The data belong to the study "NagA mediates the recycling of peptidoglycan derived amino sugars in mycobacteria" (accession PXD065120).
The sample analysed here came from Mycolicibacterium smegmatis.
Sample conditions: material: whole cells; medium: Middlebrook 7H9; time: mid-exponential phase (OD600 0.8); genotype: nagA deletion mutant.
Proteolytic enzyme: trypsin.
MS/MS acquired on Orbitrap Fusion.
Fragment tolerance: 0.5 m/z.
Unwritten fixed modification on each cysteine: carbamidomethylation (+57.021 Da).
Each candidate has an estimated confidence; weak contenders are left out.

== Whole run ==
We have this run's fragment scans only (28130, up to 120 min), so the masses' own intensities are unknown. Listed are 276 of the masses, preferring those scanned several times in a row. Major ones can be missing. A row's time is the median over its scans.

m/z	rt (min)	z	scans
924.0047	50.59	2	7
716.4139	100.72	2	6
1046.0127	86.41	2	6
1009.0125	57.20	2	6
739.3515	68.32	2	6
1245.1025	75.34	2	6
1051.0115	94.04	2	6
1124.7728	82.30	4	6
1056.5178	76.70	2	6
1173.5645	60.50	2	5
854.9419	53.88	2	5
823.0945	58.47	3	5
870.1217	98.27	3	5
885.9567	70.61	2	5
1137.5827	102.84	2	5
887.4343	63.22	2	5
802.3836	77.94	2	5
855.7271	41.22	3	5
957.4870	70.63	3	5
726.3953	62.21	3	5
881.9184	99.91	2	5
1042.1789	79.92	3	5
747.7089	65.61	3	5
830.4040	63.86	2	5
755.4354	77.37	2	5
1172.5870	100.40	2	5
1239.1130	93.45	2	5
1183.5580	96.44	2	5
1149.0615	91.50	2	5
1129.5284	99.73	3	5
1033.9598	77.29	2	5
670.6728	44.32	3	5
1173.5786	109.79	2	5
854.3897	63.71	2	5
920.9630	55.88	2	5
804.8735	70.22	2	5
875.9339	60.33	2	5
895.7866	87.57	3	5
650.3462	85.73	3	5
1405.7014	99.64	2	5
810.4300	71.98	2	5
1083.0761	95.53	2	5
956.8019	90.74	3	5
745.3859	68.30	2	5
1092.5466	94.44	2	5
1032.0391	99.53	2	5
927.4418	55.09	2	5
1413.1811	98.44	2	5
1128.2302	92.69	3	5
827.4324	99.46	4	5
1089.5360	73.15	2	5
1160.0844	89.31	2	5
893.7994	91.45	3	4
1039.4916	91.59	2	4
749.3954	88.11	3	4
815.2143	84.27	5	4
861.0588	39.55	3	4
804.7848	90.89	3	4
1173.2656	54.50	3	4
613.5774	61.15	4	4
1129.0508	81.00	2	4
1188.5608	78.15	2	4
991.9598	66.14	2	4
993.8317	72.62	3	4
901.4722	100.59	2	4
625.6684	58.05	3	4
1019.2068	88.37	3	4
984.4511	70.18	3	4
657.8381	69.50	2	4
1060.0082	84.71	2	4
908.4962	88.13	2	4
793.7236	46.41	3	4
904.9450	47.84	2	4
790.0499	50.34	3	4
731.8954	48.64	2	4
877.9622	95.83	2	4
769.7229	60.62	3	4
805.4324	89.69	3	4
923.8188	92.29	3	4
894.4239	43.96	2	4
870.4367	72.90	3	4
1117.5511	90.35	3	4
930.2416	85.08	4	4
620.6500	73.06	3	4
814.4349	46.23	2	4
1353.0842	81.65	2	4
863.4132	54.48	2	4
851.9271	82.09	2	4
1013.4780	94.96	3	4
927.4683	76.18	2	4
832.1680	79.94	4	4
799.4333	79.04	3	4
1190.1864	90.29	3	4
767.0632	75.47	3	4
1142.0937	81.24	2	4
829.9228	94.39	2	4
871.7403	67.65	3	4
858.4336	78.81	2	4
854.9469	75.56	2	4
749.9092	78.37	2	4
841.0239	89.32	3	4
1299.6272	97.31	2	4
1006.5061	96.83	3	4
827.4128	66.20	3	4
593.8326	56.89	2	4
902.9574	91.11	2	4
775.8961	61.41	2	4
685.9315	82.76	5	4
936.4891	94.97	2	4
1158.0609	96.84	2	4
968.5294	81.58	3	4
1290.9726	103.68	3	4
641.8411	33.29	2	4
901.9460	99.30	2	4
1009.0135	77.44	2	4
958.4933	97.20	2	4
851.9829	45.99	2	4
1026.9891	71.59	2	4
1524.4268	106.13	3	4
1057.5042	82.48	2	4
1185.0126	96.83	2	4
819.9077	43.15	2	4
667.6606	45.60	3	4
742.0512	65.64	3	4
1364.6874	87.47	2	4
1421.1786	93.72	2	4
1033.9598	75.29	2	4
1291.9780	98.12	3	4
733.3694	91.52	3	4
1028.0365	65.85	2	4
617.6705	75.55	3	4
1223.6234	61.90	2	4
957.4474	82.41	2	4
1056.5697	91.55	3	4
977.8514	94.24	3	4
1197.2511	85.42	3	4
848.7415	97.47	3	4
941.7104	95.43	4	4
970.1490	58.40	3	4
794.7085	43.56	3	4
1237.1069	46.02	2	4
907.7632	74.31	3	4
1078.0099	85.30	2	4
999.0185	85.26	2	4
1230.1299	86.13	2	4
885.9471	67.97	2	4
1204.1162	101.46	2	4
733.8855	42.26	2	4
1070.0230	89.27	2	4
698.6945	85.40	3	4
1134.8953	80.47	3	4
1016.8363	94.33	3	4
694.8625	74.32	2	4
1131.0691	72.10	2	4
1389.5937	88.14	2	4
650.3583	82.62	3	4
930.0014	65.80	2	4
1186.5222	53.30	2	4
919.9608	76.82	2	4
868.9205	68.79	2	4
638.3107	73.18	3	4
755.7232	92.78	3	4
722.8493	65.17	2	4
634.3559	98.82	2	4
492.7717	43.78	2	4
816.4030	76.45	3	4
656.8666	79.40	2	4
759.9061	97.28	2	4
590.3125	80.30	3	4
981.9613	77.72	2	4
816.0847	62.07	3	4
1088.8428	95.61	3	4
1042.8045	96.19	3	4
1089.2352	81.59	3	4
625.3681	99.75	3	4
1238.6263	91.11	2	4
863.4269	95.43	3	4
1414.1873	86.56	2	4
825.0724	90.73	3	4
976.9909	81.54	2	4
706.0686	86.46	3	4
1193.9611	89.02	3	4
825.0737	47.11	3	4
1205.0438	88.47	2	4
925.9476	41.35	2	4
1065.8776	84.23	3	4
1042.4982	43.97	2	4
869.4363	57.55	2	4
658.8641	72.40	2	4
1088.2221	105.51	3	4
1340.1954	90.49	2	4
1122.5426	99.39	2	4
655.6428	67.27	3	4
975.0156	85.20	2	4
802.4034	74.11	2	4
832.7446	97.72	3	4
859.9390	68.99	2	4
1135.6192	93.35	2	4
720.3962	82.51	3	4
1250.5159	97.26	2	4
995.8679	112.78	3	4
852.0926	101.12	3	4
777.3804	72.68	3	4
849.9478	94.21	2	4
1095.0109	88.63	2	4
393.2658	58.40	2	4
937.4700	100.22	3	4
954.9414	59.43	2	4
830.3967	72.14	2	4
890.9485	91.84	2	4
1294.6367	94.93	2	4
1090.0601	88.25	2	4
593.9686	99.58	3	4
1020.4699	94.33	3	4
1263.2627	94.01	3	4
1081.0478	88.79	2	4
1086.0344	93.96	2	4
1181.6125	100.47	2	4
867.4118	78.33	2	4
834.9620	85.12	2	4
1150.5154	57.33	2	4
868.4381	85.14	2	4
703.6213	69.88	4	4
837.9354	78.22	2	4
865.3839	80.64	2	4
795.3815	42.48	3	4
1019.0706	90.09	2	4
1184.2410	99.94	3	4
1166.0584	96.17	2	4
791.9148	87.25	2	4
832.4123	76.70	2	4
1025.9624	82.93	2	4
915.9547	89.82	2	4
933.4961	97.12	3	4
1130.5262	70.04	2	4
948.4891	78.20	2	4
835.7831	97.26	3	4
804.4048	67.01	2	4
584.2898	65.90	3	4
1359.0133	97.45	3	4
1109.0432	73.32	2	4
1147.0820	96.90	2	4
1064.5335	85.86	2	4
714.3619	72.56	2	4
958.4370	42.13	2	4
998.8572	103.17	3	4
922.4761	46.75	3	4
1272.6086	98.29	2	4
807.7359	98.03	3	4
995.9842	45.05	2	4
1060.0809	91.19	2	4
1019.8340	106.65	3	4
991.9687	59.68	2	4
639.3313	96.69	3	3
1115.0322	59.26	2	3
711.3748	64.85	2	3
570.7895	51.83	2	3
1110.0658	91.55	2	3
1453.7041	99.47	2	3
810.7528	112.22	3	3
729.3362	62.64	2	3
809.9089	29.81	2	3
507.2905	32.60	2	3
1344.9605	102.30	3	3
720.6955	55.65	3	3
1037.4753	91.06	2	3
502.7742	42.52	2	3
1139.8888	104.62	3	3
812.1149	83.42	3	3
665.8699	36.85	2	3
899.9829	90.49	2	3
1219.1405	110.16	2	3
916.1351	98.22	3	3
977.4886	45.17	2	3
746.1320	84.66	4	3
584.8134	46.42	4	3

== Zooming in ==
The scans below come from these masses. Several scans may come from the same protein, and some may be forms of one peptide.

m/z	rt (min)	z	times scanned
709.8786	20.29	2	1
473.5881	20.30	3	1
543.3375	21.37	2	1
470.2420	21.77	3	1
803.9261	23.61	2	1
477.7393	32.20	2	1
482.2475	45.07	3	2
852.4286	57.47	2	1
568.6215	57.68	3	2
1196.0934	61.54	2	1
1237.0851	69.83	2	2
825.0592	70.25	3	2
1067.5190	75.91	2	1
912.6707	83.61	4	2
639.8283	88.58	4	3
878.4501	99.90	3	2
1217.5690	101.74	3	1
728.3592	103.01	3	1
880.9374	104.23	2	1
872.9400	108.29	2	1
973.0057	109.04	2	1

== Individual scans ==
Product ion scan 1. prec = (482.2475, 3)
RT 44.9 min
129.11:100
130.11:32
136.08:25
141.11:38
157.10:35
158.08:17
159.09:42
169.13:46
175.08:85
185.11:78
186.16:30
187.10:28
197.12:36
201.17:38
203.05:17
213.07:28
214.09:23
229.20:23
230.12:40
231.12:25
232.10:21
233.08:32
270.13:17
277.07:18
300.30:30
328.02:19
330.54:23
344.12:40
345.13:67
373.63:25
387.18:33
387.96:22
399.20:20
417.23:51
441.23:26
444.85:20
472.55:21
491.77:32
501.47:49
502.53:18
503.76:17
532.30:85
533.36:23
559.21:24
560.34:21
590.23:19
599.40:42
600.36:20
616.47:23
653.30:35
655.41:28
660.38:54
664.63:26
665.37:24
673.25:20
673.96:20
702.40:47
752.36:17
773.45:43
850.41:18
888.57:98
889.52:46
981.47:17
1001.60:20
Ion assignments:
  175.08 y1 +R
  417.23 y3 +IE
  532.30 y4 +D
  660.38 y5 +K
  773.45 y6 +I
  387.18 y6^2
  888.57 y7 +D
  444.85 y7^2
  1001.60 y8 +I
  501.47 y8^2
  559.21 y9^2 +D
  616.47 y10^2 +D
  673.25 y11^2 +N
  157.10 y1-18
  399.20 y3-18
  197.12 b2-17
  533.36 y4 iso1
  889.52 y7 iso1
Call: VNDDIDIKDIER
ID confidence: 99%

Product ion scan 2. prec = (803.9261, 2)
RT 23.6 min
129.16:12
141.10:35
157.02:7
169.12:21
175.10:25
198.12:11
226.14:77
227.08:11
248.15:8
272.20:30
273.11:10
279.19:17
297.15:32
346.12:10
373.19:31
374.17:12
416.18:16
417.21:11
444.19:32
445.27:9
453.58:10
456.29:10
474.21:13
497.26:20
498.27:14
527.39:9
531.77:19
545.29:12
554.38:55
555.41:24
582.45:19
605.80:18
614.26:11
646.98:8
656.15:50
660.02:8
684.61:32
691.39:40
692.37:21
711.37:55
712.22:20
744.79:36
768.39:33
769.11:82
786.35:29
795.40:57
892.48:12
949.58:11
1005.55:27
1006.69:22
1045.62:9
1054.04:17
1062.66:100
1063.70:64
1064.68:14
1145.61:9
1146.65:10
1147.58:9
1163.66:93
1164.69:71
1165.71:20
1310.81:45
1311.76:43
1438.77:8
Ion assignments:
  175.10 y1 +R
  272.20 y2 +P
  497.26 y4 +PK
  554.38 y5 +G
  691.39 y6 +H
  1005.55 y10
  1062.66 y11 +G
  531.77 y11^2
  1163.66 y12 +T
  582.45 y12^2
  1310.81 y13 +F
  656.15 y13^2
  1438.77 y14 +Q
  768.39 y15^2 +P
  169.12 b2 +AP
  297.15 b3 +Q
  444.19 b4 +F
  545.29 b5 +T
  157.02 y1-18
  1045.62 y11-17
  1145.61 y12-18
  1146.65 y12-17
  646.98 y13-18^2
  279.19 b3-18
  141.10 a2
  416.18 a4
  527.39 b11^2 or b5-18
  795.40 precursor-18^2
  445.27 b4 iso1
  555.41 y5 iso1
  692.37 y6 iso1
  1063.70 y11 iso1
  1147.58 y12-17 iso1
  1164.69 y12 iso1
  1311.76 y13 iso1
Call: APQFTGGGTVHGPKPR
ID confidence: 99%

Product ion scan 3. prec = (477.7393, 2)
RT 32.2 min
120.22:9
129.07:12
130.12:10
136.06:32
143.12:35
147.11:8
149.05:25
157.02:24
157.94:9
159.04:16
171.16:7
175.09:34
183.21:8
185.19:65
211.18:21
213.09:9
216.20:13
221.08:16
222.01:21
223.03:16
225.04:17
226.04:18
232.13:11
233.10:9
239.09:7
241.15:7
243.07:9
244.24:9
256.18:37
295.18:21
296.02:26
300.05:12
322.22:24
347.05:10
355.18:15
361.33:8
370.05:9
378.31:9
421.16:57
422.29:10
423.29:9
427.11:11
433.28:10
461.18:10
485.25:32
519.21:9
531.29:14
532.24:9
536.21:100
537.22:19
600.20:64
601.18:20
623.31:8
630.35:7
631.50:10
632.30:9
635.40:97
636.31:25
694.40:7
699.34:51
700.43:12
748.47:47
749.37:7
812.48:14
Ion assignments:
  175.09 y1 +R
  322.22 y2 +M[+15.9949]
  485.25 y3 +Y
  600.20 y4 +D
  699.34 y5 +V
  812.48 y6 +L
  143.12 b2 +AA
  256.18 b3 +L
  355.18 b4 +V
  239.09 b3-17
  136.06 immonium Y
  601.18 y4 iso1
  700.43 y5 iso1
Call: AALVDYM[+15.9949]R
ID confidence: 99%

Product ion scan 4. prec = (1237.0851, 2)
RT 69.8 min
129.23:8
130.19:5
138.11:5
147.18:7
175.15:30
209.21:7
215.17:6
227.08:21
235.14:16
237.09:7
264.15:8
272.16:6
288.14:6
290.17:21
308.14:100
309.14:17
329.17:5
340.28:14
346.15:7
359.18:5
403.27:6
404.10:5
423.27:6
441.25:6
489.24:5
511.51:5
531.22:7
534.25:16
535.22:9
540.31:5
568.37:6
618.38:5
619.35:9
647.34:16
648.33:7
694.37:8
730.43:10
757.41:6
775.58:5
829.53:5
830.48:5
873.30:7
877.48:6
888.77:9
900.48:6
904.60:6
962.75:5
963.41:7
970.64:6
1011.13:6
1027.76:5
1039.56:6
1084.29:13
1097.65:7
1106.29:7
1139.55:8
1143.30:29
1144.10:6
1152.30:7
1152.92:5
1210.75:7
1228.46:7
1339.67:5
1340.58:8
Ion assignments:
  175.15 y1 +R
  531.22 y4 +LQD
  694.37 y5 +Y
  1139.55 y9
  1339.67 y11 +EA
  970.64 y17^2
  308.14 b3 +VAH
  534.25 b5 +PE
  647.34 b6 +I
  272.16 y2-18
  1143.30 y20-18^2
  730.43 b7-18
  829.53 b8-18
  619.35 a6
  290.17 y2 or b3-18
  648.33 b6 iso1
Call: VAHPEITVDGDEATGTWYLQDR
ID confidence: 99%

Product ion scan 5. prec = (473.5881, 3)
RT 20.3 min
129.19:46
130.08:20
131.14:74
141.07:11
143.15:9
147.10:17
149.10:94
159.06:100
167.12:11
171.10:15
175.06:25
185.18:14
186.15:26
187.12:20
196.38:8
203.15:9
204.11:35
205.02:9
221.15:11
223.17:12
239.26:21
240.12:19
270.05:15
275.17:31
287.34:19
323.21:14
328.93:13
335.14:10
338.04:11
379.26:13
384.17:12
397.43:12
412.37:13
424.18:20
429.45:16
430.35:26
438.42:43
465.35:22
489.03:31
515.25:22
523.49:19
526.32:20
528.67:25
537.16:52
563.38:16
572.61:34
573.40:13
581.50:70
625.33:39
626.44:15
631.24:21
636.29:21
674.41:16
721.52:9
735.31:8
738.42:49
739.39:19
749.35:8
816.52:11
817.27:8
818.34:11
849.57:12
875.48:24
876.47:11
Ion assignments:
  147.10 y1 +K
  204.11 y2 +G
  275.17 y3 +A
  412.37 y4 +H
  526.32 y5 +N
  625.33 y6 +V
  738.42 y7 +I
  875.48 y8 +H
  438.42 y8^2
  489.03 y9^2 +T
  581.50 y11^2 +AN
  674.41 y13^2 +SV
  159.06 b2 +AS
  129.19 y1-18
  186.15 y2-18
  141.07 b2-18
  131.14 a2
  626.44 y6 iso1
  739.39 y7 iso1
  876.47 y8 iso1
Call: ASVANTHIVNHAGK
ID confidence: 99%

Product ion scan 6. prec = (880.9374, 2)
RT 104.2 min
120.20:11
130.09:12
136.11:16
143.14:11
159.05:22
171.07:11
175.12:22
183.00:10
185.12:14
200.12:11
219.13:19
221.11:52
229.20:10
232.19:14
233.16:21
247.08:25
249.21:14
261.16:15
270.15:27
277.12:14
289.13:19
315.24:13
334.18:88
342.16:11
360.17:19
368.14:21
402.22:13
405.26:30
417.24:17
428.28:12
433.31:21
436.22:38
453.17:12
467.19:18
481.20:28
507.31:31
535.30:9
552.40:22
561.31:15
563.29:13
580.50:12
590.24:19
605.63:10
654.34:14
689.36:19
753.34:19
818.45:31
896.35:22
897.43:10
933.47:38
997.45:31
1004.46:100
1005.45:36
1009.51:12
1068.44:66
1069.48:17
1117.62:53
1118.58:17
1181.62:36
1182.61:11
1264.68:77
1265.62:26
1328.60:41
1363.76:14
Ion assignments:
  175.12 y1 +R
  232.19 y2 +G
  436.22 y4 +GF
  507.31 y5 +A
  654.34 y6 +M[+15.9949]
  753.34 y7 +V
  997.45 y9 +DE
  1068.44 y10 +A
  1181.62 y11 +I
  1328.60 y12 +F
  221.11 b2 +YG
  334.18 b3 +I
  433.31 b4 +V
  405.26 a4
  552.40 a5
  120.20 immonium F
  1069.48 y10 iso1
  1182.61 y11 iso1
Call: YGIVFIADEVM[+15.9949]AGFGR
ID confidence: 99%

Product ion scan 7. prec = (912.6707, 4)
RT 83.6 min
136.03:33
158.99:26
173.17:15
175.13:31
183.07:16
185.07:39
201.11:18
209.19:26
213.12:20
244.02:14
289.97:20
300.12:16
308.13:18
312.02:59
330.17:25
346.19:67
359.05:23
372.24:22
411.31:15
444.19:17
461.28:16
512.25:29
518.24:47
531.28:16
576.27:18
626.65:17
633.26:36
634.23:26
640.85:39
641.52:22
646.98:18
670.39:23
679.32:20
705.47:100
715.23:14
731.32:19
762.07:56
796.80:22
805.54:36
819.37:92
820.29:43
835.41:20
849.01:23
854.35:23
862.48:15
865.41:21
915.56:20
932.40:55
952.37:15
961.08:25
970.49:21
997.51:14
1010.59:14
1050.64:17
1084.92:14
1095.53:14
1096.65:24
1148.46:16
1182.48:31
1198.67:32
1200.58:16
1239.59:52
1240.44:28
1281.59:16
Ion assignments:
  175.13 y1 +R
  346.19 y3 +GN
  461.28 y4 +D
  518.24 y5 +G
  633.26 y6 +D
  819.37 y7 +W
  932.40 y8 +L
  1095.53 y9 +Y
  1182.48 y10 +S
  1239.59 y11 +G
  209.19 b2 +AH
  308.13 b3 +V
  679.32 b6 +FHS
  865.41 b7 +W
  952.37 b8 +S
  512.25 b9^2 +A
  576.27 b10^2 +Q
  640.85 b11^2 +E
  705.47 b12^2 +E
  762.07 b13^2 +I
  805.54 b14^2 +S
  444.19 y4-17
  961.08 b17-18^2
  1010.59 b18-18^2
  1096.65 b20-18^2
  136.03 immonium Y
  158.99 immonium W
  820.29 y7 iso1
  1240.44 y11 iso1
Call: AHVFHSWSAQEEISPMTVTAAQGSYLWDGDGNR
ID confidence: 99%

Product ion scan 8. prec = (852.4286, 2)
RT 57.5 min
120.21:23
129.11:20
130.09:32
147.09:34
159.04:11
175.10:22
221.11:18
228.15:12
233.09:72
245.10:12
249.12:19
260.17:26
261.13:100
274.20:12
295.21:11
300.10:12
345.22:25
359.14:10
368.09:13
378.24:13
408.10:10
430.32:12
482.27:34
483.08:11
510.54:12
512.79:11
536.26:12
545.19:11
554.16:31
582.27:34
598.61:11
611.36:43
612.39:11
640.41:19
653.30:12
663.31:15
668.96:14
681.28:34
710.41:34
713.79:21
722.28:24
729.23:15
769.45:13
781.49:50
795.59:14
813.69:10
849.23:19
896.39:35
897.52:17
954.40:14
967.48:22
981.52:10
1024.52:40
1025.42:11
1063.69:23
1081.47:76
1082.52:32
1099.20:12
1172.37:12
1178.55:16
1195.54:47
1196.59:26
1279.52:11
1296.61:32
Ion assignments:
  175.10 y1 +R
  274.20 y2 +V
  345.22 y3 +A
  482.27 y4 +H
  611.36 y5 +E
  710.41 y6 +V
  781.49 y7 +A
  896.39 y8 +D
  967.48 y9 +A
  1024.52 y10 +G
  512.79 y10^2
  1081.47 y11 +G
  1195.54 y12 +N
  1296.61 y13 +T
  722.28 y14^2 +F
  261.13 b2 +IF
  408.10 b3 +F
  1178.55 y12-17
  663.31 b6-17
  233.09 a2
  120.21 immonium F
  483.08 y4 iso1
  612.39 y5 iso1
  897.52 y8 iso1
  1025.42 y10 iso1
  1082.52 y11 iso1
  1196.59 y12 iso1
Call: IFFTNGGADAVEHAVR
ID confidence: 99%

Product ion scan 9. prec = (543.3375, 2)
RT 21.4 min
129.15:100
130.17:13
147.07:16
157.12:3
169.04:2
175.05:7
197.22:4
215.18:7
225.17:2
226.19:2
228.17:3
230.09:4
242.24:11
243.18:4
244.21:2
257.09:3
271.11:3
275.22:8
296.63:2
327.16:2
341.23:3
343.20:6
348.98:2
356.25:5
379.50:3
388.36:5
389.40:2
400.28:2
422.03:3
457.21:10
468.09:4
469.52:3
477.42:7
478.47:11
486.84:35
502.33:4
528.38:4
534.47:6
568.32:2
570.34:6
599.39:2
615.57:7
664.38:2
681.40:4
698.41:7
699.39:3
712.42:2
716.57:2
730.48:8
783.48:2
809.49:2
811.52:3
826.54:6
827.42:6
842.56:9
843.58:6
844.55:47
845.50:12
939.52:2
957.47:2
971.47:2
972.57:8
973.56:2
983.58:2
Ion assignments:
  147.07 y1 +K
  275.22 y2 +Q
  388.36 y3 +I
  842.56 y7
  698.41 b6
  811.52 b7 +I
  939.52 b8 +Q
  257.09 y2-18
  712.42 y6-17
  681.40 b6-17
  129.15 a1
  699.39 b6 iso1
Call: RSLLEVIQK
ID confidence: 70%

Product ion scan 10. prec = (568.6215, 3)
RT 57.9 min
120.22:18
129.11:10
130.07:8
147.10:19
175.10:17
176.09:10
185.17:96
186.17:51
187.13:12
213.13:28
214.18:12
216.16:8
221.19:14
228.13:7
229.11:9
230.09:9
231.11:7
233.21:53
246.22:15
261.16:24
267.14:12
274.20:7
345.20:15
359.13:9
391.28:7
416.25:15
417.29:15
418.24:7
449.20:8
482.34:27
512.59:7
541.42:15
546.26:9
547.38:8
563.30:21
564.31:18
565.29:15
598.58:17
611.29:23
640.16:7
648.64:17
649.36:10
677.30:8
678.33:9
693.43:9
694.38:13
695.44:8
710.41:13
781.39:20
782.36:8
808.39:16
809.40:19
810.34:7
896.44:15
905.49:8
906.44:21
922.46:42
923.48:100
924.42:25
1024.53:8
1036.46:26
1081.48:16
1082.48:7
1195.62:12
Same neutral mass as scan 8, at another charge and at about the same time. Recurring here: that scan's y5, y6, y7, y8, y10, y10^2, y11 and y12.
Ion assignments:
  175.10 y1 +R
  274.20 y2 +V
  345.20 y3 +A
  482.34 y4 +H
  611.29 y5 +E
  710.41 y6 +V
  781.39 y7 +A
  896.44 y8 +D
  449.20 y8^2
  1024.53 y10 +GA
  512.59 y10^2
  1081.48 y11 +G
  541.42 y11^2
  1195.62 y12 +N
  598.58 y12^2
  261.16 b2 +IF
  808.39 b8
  923.48 b9 +D
  233.21 a2
  782.36 y7 iso1
  924.42 b9 iso1
  1082.48 y11 iso1
Call: IFFTNGGADAVEHAVR
ID confidence: 99%

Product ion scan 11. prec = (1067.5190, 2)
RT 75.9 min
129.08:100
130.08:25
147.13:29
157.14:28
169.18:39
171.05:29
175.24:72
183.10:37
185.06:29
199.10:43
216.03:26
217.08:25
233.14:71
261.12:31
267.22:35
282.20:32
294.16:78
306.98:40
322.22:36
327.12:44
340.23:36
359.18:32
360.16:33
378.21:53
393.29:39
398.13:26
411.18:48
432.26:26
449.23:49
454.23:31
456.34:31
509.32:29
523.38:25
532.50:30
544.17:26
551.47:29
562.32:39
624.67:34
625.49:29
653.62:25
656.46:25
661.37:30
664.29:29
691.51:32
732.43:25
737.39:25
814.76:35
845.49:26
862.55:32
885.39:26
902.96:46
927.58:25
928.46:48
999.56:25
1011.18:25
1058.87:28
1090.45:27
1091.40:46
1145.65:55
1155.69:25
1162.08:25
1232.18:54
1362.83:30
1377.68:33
Ion assignments:
  147.13 y1 +K
  378.21 y3 +AC
  449.23 y4 +A
  562.32 y5 +I
  661.37 y6 +V
  732.43 y7 +A
  1145.65 y11
  862.55 y17^2
  340.23 b3 +EPL
  411.18 b4 +A
  129.08 y1-18
  360.16 y3-18
  432.26 y4-17
  322.22 b3-18
  393.29 b4-18
  885.39 b9-17
  199.10 a2
  1058.87 precursor-18^2
Call: EPLAPYGSSSPAMNAVIAACK
ID confidence: 99%

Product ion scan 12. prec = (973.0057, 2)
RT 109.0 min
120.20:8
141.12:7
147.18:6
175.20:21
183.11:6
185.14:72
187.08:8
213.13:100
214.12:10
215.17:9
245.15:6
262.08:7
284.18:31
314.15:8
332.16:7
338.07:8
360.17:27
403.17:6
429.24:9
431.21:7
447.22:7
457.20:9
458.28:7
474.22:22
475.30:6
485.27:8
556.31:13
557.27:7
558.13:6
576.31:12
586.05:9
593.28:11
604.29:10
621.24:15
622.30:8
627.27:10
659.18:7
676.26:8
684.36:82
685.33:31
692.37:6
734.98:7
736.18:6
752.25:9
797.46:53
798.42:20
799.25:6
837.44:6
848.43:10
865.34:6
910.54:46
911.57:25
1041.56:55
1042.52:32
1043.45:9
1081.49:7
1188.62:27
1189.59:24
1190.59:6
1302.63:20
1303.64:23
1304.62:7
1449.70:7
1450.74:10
Ion assignments:
  175.20 y1 +R
  338.07 y2 +Y
  485.27 y3 +F
  556.31 y4 +A
  627.27 y5 +A
  684.36 y6 +G
  797.46 y7 +I
  910.54 y8 +L
  1041.56 y9 +M
  1188.62 y10 +F
  1302.63 y11 +N
  1449.70 y12 +F
  213.13 b2 +VI
  284.18 b3 +A
  185.14 a2
  120.20 immonium F
  685.33 y6 iso1
  798.42 y7 iso1
  911.57 y8 iso1
  1042.52 y9 iso1
  1189.59 y10 iso1
Call: VIAPDFNFMLIGAAFYR
ID confidence: 99%

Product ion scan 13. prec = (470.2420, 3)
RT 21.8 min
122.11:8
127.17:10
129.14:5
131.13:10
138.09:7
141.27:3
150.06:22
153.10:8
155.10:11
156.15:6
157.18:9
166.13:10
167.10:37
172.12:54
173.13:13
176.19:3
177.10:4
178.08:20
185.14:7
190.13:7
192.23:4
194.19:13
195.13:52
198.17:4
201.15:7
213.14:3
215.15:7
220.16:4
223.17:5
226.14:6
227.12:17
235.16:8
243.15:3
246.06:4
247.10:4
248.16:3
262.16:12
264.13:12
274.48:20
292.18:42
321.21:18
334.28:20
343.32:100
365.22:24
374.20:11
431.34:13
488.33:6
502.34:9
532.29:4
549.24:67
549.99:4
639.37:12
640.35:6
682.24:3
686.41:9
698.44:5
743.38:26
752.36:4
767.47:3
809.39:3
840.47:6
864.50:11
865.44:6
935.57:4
Ion assignments:
  431.34 y4
  502.34 y5 +A
  639.37 y6 +H
  767.47 y7 +Q
  864.50 y8 +P
  935.57 y9 +A
  157.18 y1-18
  640.35 y6 iso1
  865.44 y8 iso1
Call: LCTVAPQHANAAR
ID confidence: 90%

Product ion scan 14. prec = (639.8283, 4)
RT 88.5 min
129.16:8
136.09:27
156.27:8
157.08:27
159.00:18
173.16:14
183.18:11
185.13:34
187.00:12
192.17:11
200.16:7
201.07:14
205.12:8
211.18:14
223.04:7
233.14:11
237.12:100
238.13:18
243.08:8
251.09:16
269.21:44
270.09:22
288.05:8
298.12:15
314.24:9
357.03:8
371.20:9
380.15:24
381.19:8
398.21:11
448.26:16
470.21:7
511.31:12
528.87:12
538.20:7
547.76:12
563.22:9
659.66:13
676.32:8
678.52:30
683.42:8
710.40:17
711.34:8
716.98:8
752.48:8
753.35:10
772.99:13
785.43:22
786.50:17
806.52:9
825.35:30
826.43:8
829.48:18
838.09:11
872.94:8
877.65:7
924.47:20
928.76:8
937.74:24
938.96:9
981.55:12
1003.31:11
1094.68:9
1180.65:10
Ion assignments:
  269.21 y2 +HI
  678.52 y7
  806.52 y8 +K
  528.87 y10^2 +HL
  772.99 y14^2
  937.74 y17^2 +SLE
  1003.31 y18^2 +M
  380.15 b3 +TYD
  683.42 b6 +ATM
  928.76 y17-18^2
  752.48 b7-18
  237.12 a2
  659.66 y12^2 or b17^3
  136.09 immonium Y
  381.19 b3 iso1
Call: TYDATMSLENLNFHLKPGAALHI
ID confidence: 90%

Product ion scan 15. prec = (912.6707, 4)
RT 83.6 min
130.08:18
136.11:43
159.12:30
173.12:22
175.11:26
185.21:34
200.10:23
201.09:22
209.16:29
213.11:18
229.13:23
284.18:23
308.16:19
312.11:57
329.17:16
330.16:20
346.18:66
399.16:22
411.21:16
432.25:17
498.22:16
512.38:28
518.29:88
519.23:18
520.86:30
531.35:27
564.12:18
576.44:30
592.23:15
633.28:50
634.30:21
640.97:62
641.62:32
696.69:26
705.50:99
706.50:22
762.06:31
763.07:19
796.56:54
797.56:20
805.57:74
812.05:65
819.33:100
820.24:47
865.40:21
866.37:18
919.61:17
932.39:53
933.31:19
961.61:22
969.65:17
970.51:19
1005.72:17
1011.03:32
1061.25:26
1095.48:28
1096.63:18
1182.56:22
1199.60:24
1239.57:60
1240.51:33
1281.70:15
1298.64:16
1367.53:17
The same precursor as scan 7 and at about the same time. Shared peaks include scan 7's y3, y5, y6, y7, y8, y9, y10 and y11.
Ion assignments:
  175.11 y1 +R
  346.18 y3 +GN
  518.29 y5 +GD
  633.28 y6 +D
  819.33 y7 +W
  932.39 y8 +L
  1095.48 y9 +Y
  1182.56 y10 +S
  1239.57 y11 +G
  1367.53 y12 +Q
  209.16 b2 +AH
  308.16 b3 +V
  592.23 b5 +FH
  865.40 b7 +SW
  512.38 b9^2 +SA
  576.44 b10^2 +Q
  640.97 b11^2 +E
  705.50 b12^2 +E
  762.06 b13^2 +I
  805.57 b14^2 +S
  919.61 b16^2 +PM
  329.17 y3-17
  1061.25 b19-18^2
  136.11 immonium Y
  159.12 immonium W
  519.23 y5 iso1
  634.30 y6 iso1
  820.24 y7 iso1
  933.31 y8 iso1
  1096.63 y9 iso1
  1240.51 y11 iso1
Call: AHVFHSWSAQEEISPMTVTAAQGSYLWDGDGNR
ID confidence: 99%

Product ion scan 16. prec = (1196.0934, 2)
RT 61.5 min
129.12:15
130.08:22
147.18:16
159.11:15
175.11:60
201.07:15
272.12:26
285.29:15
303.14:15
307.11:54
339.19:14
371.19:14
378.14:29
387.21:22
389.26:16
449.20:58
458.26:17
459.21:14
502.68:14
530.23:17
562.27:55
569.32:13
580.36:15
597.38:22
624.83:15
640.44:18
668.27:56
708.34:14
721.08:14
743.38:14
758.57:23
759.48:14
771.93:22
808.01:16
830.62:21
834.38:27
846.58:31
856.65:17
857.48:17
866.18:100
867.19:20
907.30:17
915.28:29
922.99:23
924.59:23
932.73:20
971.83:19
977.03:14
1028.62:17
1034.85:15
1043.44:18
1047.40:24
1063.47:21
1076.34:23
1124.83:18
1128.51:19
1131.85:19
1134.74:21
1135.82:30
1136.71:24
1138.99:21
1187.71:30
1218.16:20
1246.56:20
Against scan 11, the neutral mass is about 257.15 Da heavier. Recurring here: scan 11's y1, y3, y4 and y5. Moved by the same mass: that scan's b3 to 597.38 (b5 here), b4 to 668.27 (b6 here).
Ion assignments:
  147.18 y1 +K
  307.11 y2 +C
  378.14 y3 +A
  449.20 y4 +A
  562.27 y5 +I
  846.58 y8 +NAV
  387.21 b3 +TRE
  597.38 b5 +PL
  668.27 b6 +A
  1246.56 b12
  866.18 b17^2
  129.12 y1-18
  130.08 y1-17
  1128.51 y11-17
  569.32 a5
  640.44 a6
  580.36 b5-17 or b11^2
Call: TREPLAPYGSSSPAMNAVIAACK
ID confidence: 99%

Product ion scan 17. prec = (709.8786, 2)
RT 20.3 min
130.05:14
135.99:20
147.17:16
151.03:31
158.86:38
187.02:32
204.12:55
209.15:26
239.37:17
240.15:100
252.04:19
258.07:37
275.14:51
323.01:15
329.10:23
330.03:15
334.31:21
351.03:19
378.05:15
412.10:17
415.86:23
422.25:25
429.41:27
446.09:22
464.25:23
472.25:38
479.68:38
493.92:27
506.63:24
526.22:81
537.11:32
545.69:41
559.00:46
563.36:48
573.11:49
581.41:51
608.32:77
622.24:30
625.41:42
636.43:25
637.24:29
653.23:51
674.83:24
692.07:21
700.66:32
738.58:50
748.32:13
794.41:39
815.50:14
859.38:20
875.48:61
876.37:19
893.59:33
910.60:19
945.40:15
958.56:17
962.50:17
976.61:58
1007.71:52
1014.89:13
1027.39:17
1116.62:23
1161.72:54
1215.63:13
The same neutral mass as scan 5, at another charge and at about the same time. Shared peaks include that scan's y2, y3, y4, y5, y6, y7, y8 and y11^2.
Ion assignments:
  147.17 y1 +K
  204.12 y2 +G
  275.14 y3 +A
  412.10 y4 +H
  526.22 y5 +N
  625.41 y6 +V
  738.58 y7 +I
  875.48 y8 +H
  976.61 y9 +T
  545.69 y10^2 +N
  1161.72 y11 +A
  581.41 y11^2
  158.86 b2 +AS
  258.07 b3 +V
  329.10 b4 +A
  794.41 b8
  893.59 b9 +V
  1007.71 b10 +N
  1215.63 b12 +HA
  130.05 y1-17
  958.56 y9-18
  240.15 b3-18
  1116.62 a11
  608.32 b12^2 or y6-17
  700.66 precursor-18^2
  876.37 y8 iso1
Call: ASVANTHIVNHAGK
ID confidence: 99%

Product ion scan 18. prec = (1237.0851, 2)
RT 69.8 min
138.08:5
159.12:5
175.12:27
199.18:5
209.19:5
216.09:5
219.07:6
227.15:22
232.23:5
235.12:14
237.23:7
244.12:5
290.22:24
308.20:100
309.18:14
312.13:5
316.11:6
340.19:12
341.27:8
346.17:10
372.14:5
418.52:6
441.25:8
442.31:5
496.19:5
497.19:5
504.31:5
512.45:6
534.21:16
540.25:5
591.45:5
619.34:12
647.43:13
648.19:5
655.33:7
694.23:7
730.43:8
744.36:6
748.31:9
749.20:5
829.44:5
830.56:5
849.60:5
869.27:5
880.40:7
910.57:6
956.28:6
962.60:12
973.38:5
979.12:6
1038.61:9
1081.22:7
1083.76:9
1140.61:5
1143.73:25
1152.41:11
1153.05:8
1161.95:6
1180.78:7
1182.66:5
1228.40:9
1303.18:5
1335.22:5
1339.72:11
Same precursor as scan 4 and at about the same time. The peaks in common include scan 4's b3, b5, b6, y1 and y11.
Ion assignments:
  175.12 y1 +R
  880.40 y6
  1038.61 y8 +GT
  1339.72 y11 +EAT
  1083.76 y19^2
  1152.41 y20^2 +H
  308.20 b3 +VAH
  534.21 b5 +PE
  647.43 b6 +I
  962.60 b9 +TVD
  730.43 b7-18
  829.44 b8-18
  619.34 a6
  290.22 y2 or b3-18
  1228.40 precursor-18^2
  159.12 immonium W
Call: VAHPEITVDGDEATGTWYLQDR
ID confidence: 99%

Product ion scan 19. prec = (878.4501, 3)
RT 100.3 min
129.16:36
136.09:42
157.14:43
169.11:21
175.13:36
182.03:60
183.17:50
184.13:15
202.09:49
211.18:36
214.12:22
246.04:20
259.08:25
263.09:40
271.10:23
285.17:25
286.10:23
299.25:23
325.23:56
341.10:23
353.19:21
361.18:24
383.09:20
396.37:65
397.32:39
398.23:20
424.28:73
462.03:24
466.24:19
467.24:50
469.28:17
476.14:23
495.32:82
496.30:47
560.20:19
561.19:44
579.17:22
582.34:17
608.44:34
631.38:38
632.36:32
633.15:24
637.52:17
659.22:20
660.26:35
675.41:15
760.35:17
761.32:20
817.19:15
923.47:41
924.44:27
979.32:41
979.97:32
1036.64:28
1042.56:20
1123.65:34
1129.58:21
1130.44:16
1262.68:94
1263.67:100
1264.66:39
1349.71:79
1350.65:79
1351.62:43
Ion assignments:
  175.13 y1 +R
  631.38 y5
  760.35 y6 +E
  923.47 y7 +Y
  1036.64 y8 +I
  1262.68 y10 +PE
  1349.71 y11 +S
  675.41 y11^2
  817.19 y14^2 +VAI
  979.32 y18^2
  157.14 b2 +GV
  271.10 b3 +N
  1129.58 y21-18^2
  341.10 b4-17
  560.20 b6-18
  129.16 a2
  136.09 immonium Y
  924.44 y7 iso1
  1350.65 y11 iso1
Call: GVNSGYVPLGGVAISPEIYETFAHR
ID confidence: 99%

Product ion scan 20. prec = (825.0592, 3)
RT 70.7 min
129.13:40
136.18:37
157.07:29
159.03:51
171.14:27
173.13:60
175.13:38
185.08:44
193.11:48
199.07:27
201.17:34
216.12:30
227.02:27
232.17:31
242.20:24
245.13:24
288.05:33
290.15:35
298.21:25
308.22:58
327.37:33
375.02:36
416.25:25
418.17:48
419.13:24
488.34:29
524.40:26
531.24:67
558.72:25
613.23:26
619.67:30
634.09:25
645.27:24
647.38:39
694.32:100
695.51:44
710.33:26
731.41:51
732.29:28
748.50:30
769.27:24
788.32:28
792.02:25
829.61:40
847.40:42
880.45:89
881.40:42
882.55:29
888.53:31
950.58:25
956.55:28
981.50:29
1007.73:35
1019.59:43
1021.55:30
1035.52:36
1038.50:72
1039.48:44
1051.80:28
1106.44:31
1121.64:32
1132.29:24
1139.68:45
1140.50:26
The same neutral mass as scan 4, at another charge. Shared peaks include that scan's b3, b6, y1, y4, y5 and y9.
Ion assignments:
  175.13 y1 +R
  290.15 y2 +D
  418.17 y3 +Q
  531.24 y4 +L
  694.32 y5 +Y
  880.45 y6 +W
  981.50 y7 +T
  1038.50 y8 +G
  1139.68 y9 +T
  792.02 y21^3
  171.14 b2 +VA
  308.22 b3 +H
  647.38 b6 +PEI
  748.50 b7 +T
  847.40 b8 +V
  1019.59 b10 +DG
  157.07 y1-18
  558.72 b11-18^2
  788.32 b16-18^2
  136.18 immonium Y
  159.03 immonium W
  695.51 y5 iso1
  881.40 y6 iso1
  1039.48 y8 iso1
  1140.50 y9 iso1
Call: VAHPEITVDGDEATGTWYLQDR
ID confidence: 99%

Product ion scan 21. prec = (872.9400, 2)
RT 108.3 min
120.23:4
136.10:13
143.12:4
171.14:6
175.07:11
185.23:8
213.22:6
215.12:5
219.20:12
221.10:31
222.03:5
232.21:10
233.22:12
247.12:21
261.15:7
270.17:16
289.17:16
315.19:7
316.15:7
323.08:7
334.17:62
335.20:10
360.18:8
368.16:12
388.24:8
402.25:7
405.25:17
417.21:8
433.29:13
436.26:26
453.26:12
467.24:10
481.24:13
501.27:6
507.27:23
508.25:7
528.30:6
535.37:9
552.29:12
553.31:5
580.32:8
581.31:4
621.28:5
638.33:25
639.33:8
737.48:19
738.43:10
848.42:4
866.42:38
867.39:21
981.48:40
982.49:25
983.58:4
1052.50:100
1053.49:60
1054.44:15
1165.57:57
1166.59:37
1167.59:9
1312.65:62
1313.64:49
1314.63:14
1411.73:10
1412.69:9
Relative to scan 6, this peptide measures about 15.99 Da lighter. The peaks in common include scan 6's b2, b3, b4, y1, y2, y4 and y5. Shifted by that mass: that scan's y6 to 638.33, y7 to 737.48, y9 to 981.48, y10 to 1052.50, y11 to 1165.57.
Ion assignments:
  175.07 y1 +R
  232.21 y2 +G
  436.26 y4 +GF
  507.27 y5 +A
  638.33 y6 +M
  737.48 y7 +V
  866.42 y8 +E
  981.48 y9 +D
  1052.50 y10 +A
  1165.57 y11 +I
  1312.65 y12 +F
  1411.73 y13 +V
  221.10 b2 +YG
  334.17 b3 +I
  433.29 b4 +V
  580.32 b5 +F
  215.12 y2-17
  621.28 y6-17
  848.42 y8-18
  405.25 a4
  552.29 a5
  120.23 immonium F
  508.25 y5 iso1
  639.33 y6 iso1
  738.43 y7 iso1
  867.39 y8 iso1
  982.49 y9 iso1
  1053.49 y10 iso1
  1166.59 y11 iso1
  1313.64 y12 iso1
  1412.69 y13 iso1
Call: YGIVFIADEVMAGFGR
ID confidence: 99%

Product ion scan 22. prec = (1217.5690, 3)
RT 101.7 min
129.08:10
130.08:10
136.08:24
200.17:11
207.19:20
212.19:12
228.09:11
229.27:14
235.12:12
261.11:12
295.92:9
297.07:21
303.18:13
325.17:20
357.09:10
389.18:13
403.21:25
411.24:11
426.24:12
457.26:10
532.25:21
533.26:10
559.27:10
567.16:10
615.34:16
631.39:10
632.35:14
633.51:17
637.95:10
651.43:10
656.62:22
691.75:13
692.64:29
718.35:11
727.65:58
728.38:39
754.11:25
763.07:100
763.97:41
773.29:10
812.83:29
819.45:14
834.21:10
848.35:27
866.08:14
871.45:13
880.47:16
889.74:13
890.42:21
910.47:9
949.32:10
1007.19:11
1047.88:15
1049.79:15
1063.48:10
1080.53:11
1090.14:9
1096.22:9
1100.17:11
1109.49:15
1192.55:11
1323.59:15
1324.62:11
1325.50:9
Ion assignments:
  403.21 y4
  532.25 y5 +E
  631.39 y6 +V
  819.45 y8 +GM
  1063.48 y10 +DE
  1192.55 y11 +E
  1323.59 y12 +M
  235.12 b2 +AY
  389.18 b4 +PG
  559.27 b6 +GL
  910.47 b9 +TYS
  773.29 b15^2
  129.08 y1-18
  130.08 y1-17
  200.17 y2-18
  207.19 a2
  632.35 a7
  136.08 immonium Y
  533.26 y5 iso1
  1324.62 y12 iso1
Call: AYPGGLTYSGHPLACAAAVATINAMEDEGMVENAAK
ID confidence: 90%

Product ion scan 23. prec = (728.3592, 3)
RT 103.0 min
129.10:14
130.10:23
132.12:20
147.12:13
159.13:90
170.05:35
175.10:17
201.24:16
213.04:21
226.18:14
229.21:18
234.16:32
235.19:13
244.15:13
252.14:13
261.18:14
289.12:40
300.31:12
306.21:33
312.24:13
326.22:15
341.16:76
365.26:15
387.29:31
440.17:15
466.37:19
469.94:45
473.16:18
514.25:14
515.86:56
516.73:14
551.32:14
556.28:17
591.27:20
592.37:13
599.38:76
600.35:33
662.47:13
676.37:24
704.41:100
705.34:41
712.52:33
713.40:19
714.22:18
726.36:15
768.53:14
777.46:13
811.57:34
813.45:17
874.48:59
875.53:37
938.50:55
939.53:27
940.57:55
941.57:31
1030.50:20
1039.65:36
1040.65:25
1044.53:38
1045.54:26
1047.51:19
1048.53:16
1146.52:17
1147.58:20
Ion assignments:
  147.12 y1 +K
  365.26 y3 +FA
  466.37 y4 +T
  726.36 y6 +LM[+15.9949]
  938.50 y8 +PD
  469.94 y8^2
  768.53 y13^2
  1047.51 b8
  1146.52 b9 +V
  129.10 y1-18
  130.10 y1-17
  1030.50 b8-17
  306.21 a2
  159.13 immonium W
  939.53 y8 iso1
  1048.53 b8 iso1
Call: WFSINHFDVVPDLM[+15.9949]TFAK
ID confidence: 90%

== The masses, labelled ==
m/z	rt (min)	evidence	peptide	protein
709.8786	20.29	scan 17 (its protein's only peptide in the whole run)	ASVANTHIVNHAGK	Dioxygenase (I7FMG4) (rests on one peptide)
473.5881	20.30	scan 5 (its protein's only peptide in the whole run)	ASVANTHIVNHAGK	Dioxygenase (I7FMG4) (rests on one peptide)
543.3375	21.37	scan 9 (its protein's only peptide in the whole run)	RSLLEVIQK (uncertain)	DNA phosphorothioation-associated methyltransferase (A0QRU9), if the peptide is right (rests on one peptide)
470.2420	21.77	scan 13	LCTVAPQHANAAR	Adenosylmethionine--8-amino-7-oxononanoate transaminase (A0QV52)
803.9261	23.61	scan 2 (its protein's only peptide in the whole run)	APQFTGGGTVHGPKPR	rplD (rests on one peptide)
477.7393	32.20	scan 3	AALVDYM[+15.9949]R	SnoaL-like domain-containing protein (A0QQ58)
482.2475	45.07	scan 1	VNDDIDIKDIER	SnoaL-like domain-containing protein (A0QQ58)
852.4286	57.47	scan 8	IFFTNGGADAVEHAVR	Adenosylmethionine--8-amino-7-oxononanoate transaminase (A0QV52)
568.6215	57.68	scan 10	IFFTNGGADAVEHAVR	Adenosylmethionine--8-amino-7-oxononanoate transaminase (A0QV52)
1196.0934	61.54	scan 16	TREPLAPYGSSSPAMNAVIAACK	Adenosylmethionine--8-amino-7-oxononanoate transaminase (A0QV52)
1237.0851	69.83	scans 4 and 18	VAHPEITVDGDEATGTWYLQDR	SnoaL-like domain-containing protein (A0QQ58)
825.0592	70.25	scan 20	VAHPEITVDGDEATGTWYLQDR	SnoaL-like domain-containing protein (A0QQ58)
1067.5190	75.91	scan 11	EPLAPYGSSSPAMNAVIAACK	Adenosylmethionine--8-amino-7-oxononanoate transaminase (A0QV52)
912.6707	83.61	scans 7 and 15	AHVFHSWSAQEEISPMTVTAAQGSYLWDGDGNR	Adenosylmethionine--8-amino-7-oxononanoate transaminase (A0QV52)
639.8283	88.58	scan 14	TYDATMSLENLNFHLKPGAALHI	SnoaL-like domain-containing protein (A0QQ58)
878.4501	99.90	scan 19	GVNSGYVPLGGVAISPEIYETFAHR	Adenosylmethionine--8-amino-7-oxononanoate transaminase (A0QV52)
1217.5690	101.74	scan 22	AYPGGLTYSGHPLACAAAVATINAMEDEGMVENAAK	Adenosylmethionine--8-amino-7-oxononanoate transaminase (A0QV52)
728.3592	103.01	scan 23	WFSINHFDVVPDLM[+15.9949]TFAK	Adenosylmethionine--8-amino-7-oxononanoate transaminase (A0QV52)
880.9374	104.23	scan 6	YGIVFIADEVM[+15.9949]AGFGR	Adenosylmethionine--8-amino-7-oxononanoate transaminase (A0QV52)
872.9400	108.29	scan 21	YGIVFIADEVMAGFGR	Adenosylmethionine--8-amino-7-oxononanoate transaminase (A0QV52)
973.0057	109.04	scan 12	VIAPDFNFMLIGAAFYR	SnoaL-like domain-containing protein (A0QQ58)

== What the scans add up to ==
- Scans 1, 3, 4, 12, 14, 18 and 20: 5 peptides of SnoaL-like domain-containing protein (MSMEG_0636, A0QQ58). These scans cover residues 7-18, 61-68, 81-119 and 139-161 of its 161 residues.
- Scans 6, 7, 8, 10, 11, 13, 15, 16, 19, 21, 22 and 23: 9 peptides of Adenosylmethionine--8-amino-7-oxononanoate transaminase (MSMEG_2450, A0QV52). These scans cover residues 32-64, 95-107, 125-140, 257-272, 276-354 and 394-416 of its 461 residues.